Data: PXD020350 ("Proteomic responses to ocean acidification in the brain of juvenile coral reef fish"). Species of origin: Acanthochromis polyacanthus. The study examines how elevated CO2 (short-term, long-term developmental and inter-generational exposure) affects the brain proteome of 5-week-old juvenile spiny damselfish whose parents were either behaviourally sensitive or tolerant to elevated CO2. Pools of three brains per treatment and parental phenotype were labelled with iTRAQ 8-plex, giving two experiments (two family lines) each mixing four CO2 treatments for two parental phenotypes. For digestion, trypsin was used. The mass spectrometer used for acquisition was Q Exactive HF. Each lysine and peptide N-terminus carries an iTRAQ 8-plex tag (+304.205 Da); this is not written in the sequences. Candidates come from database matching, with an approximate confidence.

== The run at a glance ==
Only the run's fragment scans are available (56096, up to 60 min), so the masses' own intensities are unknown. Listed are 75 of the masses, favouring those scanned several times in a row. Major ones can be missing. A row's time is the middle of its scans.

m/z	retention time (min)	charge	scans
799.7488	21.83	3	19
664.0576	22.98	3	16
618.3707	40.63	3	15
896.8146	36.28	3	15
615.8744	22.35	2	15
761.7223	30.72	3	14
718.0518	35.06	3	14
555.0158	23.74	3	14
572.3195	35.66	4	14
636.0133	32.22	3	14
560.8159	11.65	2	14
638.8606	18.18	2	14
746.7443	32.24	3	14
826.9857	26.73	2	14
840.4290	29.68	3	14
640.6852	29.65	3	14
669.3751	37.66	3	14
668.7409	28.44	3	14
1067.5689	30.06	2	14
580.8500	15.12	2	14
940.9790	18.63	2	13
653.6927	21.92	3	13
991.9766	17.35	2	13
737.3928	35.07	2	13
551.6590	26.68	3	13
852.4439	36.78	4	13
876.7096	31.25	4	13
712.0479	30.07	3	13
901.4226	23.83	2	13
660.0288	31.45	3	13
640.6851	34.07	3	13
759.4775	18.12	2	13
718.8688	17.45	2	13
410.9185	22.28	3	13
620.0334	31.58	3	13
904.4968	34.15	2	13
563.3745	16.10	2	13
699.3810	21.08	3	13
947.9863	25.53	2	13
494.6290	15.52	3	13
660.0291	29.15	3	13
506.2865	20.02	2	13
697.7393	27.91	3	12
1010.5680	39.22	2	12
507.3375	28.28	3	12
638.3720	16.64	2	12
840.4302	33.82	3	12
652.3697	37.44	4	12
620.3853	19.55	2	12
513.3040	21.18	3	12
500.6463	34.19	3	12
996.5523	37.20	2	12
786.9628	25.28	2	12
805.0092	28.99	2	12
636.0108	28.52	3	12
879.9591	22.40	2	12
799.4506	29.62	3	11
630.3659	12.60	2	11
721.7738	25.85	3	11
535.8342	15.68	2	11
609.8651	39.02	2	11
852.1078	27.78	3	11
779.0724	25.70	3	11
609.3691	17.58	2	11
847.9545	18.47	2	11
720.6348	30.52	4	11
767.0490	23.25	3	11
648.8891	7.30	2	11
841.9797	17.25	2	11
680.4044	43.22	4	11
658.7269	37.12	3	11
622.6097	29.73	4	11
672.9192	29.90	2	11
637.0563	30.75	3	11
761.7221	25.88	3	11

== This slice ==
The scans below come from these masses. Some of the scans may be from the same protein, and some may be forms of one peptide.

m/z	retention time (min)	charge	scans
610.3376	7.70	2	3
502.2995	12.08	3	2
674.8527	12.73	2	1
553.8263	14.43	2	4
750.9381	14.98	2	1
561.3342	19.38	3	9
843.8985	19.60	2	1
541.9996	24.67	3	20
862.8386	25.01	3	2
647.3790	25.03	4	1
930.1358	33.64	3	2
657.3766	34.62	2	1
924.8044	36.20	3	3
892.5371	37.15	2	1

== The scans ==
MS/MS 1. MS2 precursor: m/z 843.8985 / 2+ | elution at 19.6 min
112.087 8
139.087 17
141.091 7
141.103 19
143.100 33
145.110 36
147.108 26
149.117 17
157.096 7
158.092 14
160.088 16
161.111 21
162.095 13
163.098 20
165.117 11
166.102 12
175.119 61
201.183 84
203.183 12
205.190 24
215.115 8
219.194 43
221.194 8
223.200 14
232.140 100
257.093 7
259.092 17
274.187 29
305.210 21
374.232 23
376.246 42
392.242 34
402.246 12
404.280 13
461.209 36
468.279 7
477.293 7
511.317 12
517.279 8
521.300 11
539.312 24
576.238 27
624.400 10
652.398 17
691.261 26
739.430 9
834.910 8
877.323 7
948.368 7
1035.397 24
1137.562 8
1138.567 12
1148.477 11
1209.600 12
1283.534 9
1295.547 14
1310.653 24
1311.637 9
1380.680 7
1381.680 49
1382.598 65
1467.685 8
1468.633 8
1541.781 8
Interpretation: SFISAADDDNDGR 99%
Marked peaks: 175.119 y1, 232.140 y2, 461.209 y4, 576.238 y5, 691.261 y6, 877.323 y8, 948.368 y9, 1035.397 y10, 1148.477 y11, 1295.547 y12, 392.242 b1, 539.312 b2, 652.398 b3, 739.430 b4, 158.092 y1-NH3, 215.115 y2-NH3, 521.300 b2-H2O, 511.317 a2, 624.400 a3, 112.087 R-NH3 immonium, 305.210 intact tag

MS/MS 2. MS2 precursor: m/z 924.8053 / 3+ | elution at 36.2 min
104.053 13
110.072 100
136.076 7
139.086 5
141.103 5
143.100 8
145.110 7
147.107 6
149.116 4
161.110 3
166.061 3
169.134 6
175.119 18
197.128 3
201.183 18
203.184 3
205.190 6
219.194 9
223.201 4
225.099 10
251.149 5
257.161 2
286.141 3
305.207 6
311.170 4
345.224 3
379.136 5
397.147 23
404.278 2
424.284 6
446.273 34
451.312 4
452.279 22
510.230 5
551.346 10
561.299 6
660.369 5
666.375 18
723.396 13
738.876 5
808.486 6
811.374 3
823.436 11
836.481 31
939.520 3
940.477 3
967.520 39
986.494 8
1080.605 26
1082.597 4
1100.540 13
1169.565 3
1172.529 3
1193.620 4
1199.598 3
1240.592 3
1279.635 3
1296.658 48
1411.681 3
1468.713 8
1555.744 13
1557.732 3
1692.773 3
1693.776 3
Interpretation: FVDGLMIHSGDPVNYYVDTAVR 99%
Marked peaks: 175.119 y1, 345.224 y3, 446.273 y4, 561.299 y5, 660.369 y6, 823.436 y7, 986.494 y8, 1100.540 y9, 1199.598 y10, 1296.658 y11, 1411.681 y12, 1468.713 y13, 1555.744 y14, 452.279 b1, 551.346 b2, 666.375 b3, 723.396 b4, 836.481 b5, 967.520 b6, 1080.605 b7, 738.876 b11^2, 257.161 y2-NH3, 1279.635 y11-NH3, 424.284 a1, 808.486 a5, 939.520 a6, 169.134 PV-CO internal, 197.128 PV internal, 225.099 HS internal, 251.149 IH internal, 286.141 DGL internal, 311.170 PVN internal, 397.147 HSGD internal, 104.053 M immonium, 110.072 H immonium, 136.076 Y immonium

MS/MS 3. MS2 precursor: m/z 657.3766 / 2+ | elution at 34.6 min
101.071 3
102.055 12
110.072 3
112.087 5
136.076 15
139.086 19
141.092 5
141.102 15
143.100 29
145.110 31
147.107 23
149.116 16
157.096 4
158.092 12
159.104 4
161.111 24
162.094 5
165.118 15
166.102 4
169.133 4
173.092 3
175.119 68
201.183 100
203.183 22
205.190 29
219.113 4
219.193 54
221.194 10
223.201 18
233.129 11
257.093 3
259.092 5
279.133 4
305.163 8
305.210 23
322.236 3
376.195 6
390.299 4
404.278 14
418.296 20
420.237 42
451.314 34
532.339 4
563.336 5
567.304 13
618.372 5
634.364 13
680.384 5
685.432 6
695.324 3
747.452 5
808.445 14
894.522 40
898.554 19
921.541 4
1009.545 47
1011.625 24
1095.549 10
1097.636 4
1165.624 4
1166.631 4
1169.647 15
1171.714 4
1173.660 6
Interpretation: DFLAGLAFR 99%
Marked peaks: 175.119 y1, 563.336 y5, 634.364 y6, 747.452 y7, 894.522 y8, 420.237 b1, 567.304 b2, 680.384 b3, 808.445 b5, 921.541 b6, 158.092 y1-NH3, 305.163 y2-NH3, 376.195 y3-NH3, 112.087 R-NH3 immonium, 305.210 intact tag

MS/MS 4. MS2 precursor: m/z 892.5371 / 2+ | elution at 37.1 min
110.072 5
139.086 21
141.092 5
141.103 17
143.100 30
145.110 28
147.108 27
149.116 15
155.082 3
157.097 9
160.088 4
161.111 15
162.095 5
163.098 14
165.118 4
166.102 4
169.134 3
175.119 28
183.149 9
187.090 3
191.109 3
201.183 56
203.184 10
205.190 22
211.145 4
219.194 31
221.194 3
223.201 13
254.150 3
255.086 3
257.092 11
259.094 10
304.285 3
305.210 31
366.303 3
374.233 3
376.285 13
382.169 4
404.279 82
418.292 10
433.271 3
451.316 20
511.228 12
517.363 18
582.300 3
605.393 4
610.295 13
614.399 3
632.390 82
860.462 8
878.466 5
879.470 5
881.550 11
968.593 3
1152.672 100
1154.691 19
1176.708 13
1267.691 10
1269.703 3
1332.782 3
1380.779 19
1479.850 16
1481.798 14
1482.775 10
Interpretation: VLDPSSPLGLALAAR 80%; alternatively something unlisted 20%
Marked peaks: 175.119 y1, 614.399 y6, 881.550 y9, 968.593 y10, 1152.672 y12, 1267.691 y13, 1380.779 y14, 404.279 b1, 517.363 b2, 632.390 b3, 376.285 a1, 305.210 intact tag

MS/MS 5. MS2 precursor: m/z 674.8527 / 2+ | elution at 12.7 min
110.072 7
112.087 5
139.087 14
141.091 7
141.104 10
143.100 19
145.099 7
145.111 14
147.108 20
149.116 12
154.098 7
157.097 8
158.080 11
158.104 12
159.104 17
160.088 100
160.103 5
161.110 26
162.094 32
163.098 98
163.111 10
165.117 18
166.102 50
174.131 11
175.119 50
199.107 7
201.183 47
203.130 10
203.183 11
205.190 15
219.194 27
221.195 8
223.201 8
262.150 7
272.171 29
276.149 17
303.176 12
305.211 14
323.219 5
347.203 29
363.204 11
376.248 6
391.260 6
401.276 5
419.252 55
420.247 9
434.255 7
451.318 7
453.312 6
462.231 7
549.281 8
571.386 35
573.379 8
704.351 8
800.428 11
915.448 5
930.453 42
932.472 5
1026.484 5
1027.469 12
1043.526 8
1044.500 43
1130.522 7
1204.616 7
Interpretation: NPELEDTAR 99%
Marked peaks: 175.119 y1, 347.203 y3, 462.231 y4, 704.351 y6, 930.453 y8, 419.252 b1, 391.260 a1, 112.087 R-NH3 immonium, 305.211 intact tag

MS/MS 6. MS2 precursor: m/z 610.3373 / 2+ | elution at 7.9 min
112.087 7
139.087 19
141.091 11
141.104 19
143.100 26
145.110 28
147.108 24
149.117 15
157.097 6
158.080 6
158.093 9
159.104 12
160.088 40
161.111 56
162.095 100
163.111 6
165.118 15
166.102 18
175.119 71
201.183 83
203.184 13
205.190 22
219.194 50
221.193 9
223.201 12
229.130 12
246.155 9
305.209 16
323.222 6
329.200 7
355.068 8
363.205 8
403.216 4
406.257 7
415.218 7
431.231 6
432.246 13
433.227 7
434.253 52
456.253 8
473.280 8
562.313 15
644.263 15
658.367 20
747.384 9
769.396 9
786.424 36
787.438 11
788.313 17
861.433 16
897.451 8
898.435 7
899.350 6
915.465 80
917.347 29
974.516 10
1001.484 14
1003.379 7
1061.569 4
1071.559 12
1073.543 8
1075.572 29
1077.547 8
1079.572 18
Interpretation: EQGQNLAR 99%
Marked peaks: 175.119 y1, 246.155 y2, 473.280 y4, 658.367 y6, 786.424 y7, 434.253 b1, 562.313 b2, 747.384 b4, 861.433 b5, 974.516 b6, 158.093 y1-NH3, 229.130 y2-NH3, 456.253 y4-NH3, 769.396 y7-NH3, 406.257 a1, 112.087 R-NH3 immonium, 305.209 intact tag

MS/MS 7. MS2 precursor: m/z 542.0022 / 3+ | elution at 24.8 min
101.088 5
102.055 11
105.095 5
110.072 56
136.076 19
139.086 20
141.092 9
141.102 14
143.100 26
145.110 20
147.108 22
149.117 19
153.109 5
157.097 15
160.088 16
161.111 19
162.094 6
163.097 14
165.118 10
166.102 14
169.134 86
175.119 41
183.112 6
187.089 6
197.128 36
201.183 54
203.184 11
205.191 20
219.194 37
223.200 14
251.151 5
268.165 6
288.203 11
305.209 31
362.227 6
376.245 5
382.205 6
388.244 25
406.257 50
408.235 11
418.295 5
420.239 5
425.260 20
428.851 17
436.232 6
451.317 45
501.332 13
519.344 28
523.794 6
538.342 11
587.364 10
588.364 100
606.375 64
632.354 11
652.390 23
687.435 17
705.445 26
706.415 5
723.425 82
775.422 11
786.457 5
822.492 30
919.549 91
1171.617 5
Interpretation: TISVPVANLHIR 90%
Marked peaks: 175.119 y1, 288.203 y2, 425.260 y3, 538.342 y4, 652.390 y5, 723.425 y6, 822.492 y7, 919.549 y8, 406.257 b1, 519.344 b2, 606.375 b3, 705.445 b4, 408.235 y3-NH3, 501.332 b2-H2O, 588.364 b3-H2O, 687.435 b4-H2O, 169.134 VP-CO internal, 197.128 VP internal, 251.151 LH internal, 268.165 PVA internal, 436.232 ANLH internal, 632.354 PVANLH internal, 110.072 H immonium

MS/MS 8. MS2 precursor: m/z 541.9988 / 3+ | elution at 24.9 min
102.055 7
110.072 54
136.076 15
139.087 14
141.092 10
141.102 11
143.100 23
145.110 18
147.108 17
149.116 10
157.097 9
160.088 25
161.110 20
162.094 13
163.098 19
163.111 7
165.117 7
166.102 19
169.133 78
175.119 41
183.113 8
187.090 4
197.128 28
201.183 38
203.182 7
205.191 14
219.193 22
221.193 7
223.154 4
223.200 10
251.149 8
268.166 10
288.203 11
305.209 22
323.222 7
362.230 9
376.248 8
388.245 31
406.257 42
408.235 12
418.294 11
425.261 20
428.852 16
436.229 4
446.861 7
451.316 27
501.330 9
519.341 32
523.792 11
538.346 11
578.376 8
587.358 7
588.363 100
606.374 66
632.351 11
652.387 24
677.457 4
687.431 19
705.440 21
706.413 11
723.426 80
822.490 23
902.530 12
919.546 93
Same precursor as scan 7 and at about the same time. Shared peaks include that scan's y1, y2, y3, y4, y5, y6, y7 and y8.
Interpretation: TISVPVANLHIR 99%
Marked peaks: 175.119 y1, 288.203 y2, 425.261 y3, 538.346 y4, 652.387 y5, 723.426 y6, 822.490 y7, 919.546 y8, 406.257 b1, 519.341 b2, 606.374 b3, 705.440 b4, 408.235 y3-NH3, 902.530 y8-NH3, 501.330 b2-H2O, 588.363 b3-H2O, 687.431 b4-H2O, 578.376 a3, 169.133 VP-CO internal, 197.128 VP internal, 223.154 LH-CO internal, 251.149 LH internal, 268.166 PVA internal, 436.229 ANLH internal, 632.351 PVANLH internal, 110.072 H immonium, 305.209 intact tag

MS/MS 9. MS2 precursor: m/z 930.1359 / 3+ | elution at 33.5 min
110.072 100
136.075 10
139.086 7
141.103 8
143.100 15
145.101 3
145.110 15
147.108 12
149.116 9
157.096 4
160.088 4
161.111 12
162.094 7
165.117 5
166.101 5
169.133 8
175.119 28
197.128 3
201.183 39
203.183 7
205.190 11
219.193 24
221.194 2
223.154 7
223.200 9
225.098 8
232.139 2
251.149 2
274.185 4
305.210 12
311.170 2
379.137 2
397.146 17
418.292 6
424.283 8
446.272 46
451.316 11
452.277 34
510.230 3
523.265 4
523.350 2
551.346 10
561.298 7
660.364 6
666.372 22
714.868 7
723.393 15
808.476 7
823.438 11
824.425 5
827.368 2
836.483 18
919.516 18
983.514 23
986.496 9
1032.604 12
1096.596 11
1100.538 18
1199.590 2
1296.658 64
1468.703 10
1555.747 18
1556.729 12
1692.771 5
Against scan 2, this peptide measures about 15.99 Da heavier. Recurring here: that scan's y6, y7, y8, y9, y10, y11, y13 and y14. Shifted by that mass: scan 2's b6 to 983.514, b7 to 1096.596.
Interpretation: FVDGLM[+15.9949]IHSGDPVNYYVDTAVR 99%
Marked peaks: 175.119 y1, 274.185 y2, 446.272 y4, 561.298 y5, 660.364 y6, 823.438 y7, 986.496 y8, 1100.538 y9, 1199.590 y10, 1296.658 y11, 1468.703 y13, 1555.747 y14, 1692.771 y15, 452.277 b1, 551.346 b2, 666.372 b3, 723.393 b4, 836.483 b5, 983.514 b6, 1096.596 b7, 919.516 b6-CH4SO, 1032.604 b7-CH4SO, 424.283 a1, 523.350 a2, 169.133 PV-CO internal, 197.128 PV internal, 223.154 IH-CO internal, 225.098 HS internal, 251.149 IH internal, 311.170 PVN internal, 397.146 HSGD internal, 110.072 H immonium, 136.075 Y immonium, 305.210 intact tag

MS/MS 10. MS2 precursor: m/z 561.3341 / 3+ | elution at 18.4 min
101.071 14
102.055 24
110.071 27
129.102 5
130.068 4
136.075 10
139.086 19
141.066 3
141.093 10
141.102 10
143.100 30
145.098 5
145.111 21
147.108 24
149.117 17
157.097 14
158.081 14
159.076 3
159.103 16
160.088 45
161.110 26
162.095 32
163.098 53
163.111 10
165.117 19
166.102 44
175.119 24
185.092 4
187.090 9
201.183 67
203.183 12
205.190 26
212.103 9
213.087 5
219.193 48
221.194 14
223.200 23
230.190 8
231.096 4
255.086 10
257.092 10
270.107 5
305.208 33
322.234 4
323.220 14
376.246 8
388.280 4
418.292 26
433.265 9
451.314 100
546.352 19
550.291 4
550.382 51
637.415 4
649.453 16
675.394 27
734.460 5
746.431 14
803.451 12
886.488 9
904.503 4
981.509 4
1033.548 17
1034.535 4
Interpretation: no peptide assigned

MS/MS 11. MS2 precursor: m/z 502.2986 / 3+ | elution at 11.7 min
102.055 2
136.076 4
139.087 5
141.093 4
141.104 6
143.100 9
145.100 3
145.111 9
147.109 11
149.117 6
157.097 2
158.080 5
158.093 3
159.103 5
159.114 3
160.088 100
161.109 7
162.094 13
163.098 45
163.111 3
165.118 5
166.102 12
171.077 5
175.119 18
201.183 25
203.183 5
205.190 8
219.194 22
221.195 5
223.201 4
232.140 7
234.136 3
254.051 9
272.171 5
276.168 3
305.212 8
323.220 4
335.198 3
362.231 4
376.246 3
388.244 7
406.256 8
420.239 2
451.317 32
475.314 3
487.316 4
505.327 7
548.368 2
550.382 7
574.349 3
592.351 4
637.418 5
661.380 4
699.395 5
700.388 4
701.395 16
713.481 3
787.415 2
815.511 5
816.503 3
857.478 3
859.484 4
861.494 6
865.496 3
Interpretation: TVSSSTSVK selected as M+1 85%; alternatively something unlisted 15%
Marked peaks: 451.317 y1, 550.382 y2, 637.418 y3, 406.256 b1, 505.327 b2, 592.351 b3, 487.316 b2-H2O, 574.349 b3-H2O, 661.380 b4-H2O, 305.212 intact tag

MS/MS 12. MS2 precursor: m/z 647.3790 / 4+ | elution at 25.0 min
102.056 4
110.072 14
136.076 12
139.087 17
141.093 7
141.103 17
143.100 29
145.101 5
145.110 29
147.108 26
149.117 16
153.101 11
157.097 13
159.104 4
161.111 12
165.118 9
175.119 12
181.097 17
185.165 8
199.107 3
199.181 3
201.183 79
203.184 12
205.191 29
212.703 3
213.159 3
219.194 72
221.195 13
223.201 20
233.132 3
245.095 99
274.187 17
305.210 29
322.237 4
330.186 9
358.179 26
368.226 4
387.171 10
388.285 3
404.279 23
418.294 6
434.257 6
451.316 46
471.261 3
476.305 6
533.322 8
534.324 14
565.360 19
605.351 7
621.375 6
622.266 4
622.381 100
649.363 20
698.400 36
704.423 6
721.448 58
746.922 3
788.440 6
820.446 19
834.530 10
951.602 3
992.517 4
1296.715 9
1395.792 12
Interpretation: VKDTEDVPM[+15.9949]ILVGNK 99%
Marked peaks: 451.316 y1, 565.360 y2, 622.381 y3, 721.448 y4, 834.530 y5, 404.279 b1, 951.602 b3, 476.305 b3^2, 1296.715 b6, 1395.792 b7, 698.400 b7^2, 746.922 b8^2, 820.446 b9^2, 605.351 y3-NH3, 704.423 y4-NH3, 358.179 PM[+15.9949]I internal, 471.261 PM[+15.9949]IL internal, 102.056 E immonium, 305.210 intact tag

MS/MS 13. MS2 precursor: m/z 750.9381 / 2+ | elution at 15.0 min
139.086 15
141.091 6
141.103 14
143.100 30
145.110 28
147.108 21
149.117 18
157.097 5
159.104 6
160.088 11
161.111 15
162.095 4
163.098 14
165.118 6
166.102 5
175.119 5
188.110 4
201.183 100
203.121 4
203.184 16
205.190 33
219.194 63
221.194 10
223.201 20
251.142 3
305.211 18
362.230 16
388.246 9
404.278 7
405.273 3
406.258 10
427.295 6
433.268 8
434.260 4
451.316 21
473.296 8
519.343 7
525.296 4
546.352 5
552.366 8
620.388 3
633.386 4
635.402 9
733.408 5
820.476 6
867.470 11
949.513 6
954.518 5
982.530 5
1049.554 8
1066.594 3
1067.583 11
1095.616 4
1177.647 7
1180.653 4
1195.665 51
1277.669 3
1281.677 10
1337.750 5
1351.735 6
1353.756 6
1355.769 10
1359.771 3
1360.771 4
Interpretation: TLTEAETK 90%
Marked peaks: 451.316 y1, 552.366 y2, 982.530 y6, 1095.616 y7, 406.258 b1, 519.343 b2, 620.388 b3, 820.476 b5, 949.513 b6, 305.211 intact tag

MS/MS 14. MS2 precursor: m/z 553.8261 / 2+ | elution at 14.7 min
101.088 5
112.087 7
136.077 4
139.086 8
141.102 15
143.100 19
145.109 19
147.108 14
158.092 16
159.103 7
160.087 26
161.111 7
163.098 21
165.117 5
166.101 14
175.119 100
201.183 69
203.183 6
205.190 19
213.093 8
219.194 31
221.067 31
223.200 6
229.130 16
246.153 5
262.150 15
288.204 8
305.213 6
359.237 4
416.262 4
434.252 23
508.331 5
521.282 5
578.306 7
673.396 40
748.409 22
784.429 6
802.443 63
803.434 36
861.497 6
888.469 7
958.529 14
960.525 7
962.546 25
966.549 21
Interpretation: ESGIGLAR 99%
Marked peaks: 175.119 y1, 246.153 y2, 359.237 y3, 416.262 y4, 673.396 y7, 434.252 b1, 521.282 b2, 578.306 b3, 748.409 b5, 861.497 b6, 158.092 y1-NH3, 229.130 y2-NH3, 112.087 R-NH3 immonium, 305.213 intact tag

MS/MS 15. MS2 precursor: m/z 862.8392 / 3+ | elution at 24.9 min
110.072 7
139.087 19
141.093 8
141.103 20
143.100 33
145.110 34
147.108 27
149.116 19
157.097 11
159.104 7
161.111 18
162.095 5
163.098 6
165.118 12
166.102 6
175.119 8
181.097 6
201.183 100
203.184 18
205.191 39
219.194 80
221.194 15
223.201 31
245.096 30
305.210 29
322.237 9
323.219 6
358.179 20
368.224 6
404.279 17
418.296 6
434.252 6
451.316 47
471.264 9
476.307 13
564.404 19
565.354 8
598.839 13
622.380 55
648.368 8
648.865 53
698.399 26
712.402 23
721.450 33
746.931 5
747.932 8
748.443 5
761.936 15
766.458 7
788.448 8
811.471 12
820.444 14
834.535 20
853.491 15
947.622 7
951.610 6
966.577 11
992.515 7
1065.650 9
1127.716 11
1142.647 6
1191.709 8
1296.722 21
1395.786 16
Same neutral mass as scan 12, at another charge and at about the same time. The peaks in common include that scan's b7^2, b8^2, b9^2, y1, y2, y3, y4 and y5.
Interpretation: VKDTEDVPM[+15.9949]ILVGNK 99%
Marked peaks: 451.316 y1, 565.354 y2, 622.380 y3, 721.450 y4, 834.535 y5, 947.622 y6, 1191.709 y8, 404.279 b1, 951.610 b3, 476.307 b3^2, 1296.722 b6, 648.865 b6^2, 1395.786 b7, 698.399 b7^2, 746.931 b8^2, 820.444 b9^2, 358.179 PM[+15.9949]I internal, 471.264 PM[+15.9949]IL internal, 305.210 intact tag
Probable co-eluting peptide: TQDKDLNVVLSSDIK [z=3] - 564.404 y2, 766.458 y4, 853.491 y5, 966.577 y6, 1065.650 y7

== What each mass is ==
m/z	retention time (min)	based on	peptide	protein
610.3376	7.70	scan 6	EQGQNLAR	Ras-related protein Rap-1b (A0A3Q1EHJ6)
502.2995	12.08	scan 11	TVSSSTSVK selected as M+1	VAMP associated protein B and C (A0A3Q1FBT7)
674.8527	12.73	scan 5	NPELEDTAR	SH3 and multiple ankyrin repeat domains 1 (A0A3Q1GXM7)
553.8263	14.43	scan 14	ESGIGLAR	a variant or close relative of Ras-related protein Rap-1b (A0A3Q1EHJ6)
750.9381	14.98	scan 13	TLTEAETK	Parvalbumin (A0A3Q1EF77)
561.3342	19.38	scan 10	unknown	-
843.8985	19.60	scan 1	SFISAADDDNDGR	Parvalbumin (A0A3Q1EF77)
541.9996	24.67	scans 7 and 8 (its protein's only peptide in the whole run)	TISVPVANLHIR	Nucleophosmin/nucleoplasmin, 3 (A0A3Q1EZ83) (rests on one peptide)
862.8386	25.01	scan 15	VKDTEDVPM[+15.9949]ILVGNK	Ras-related protein Rap-1b (A0A3Q1EHJ6)
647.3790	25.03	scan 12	VKDTEDVPM[+15.9949]ILVGNK	Ras-related protein Rap-1b (A0A3Q1EHJ6)
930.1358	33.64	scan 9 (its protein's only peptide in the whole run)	FVDGLM[+15.9949]IHSGDPVNYYVDTAVR	40S ribosomal protein S3 (A0A3Q1EBZ7) (rests on one peptide)
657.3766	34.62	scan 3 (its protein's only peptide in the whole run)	DFLAGLAFR	tryptophan 5-monooxygenase (A0A3Q1FY30) (rests on one peptide)
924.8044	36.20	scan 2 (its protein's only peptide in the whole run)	FVDGLMIHSGDPVNYYVDTAVR	40S ribosomal protein S3 (A0A3Q1EBZ7) (rests on one peptide)
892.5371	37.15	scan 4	VLDPSSPLGLALAAR (uncertain)	SH3 and multiple ankyrin repeat domains 1 (A0A3Q1GXM7), if the peptide is right

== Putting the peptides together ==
- Scans 1 and 13: 2 peptides of Parvalbumin (A0A3Q1EF77). These scans cover residues 77-97 of its 109 residues.
- Scans 6, 12, 14 and 15: 3 peptides of Ras-related protein Rap-1b (A0A3Q1EHJ6) or of its close relatives.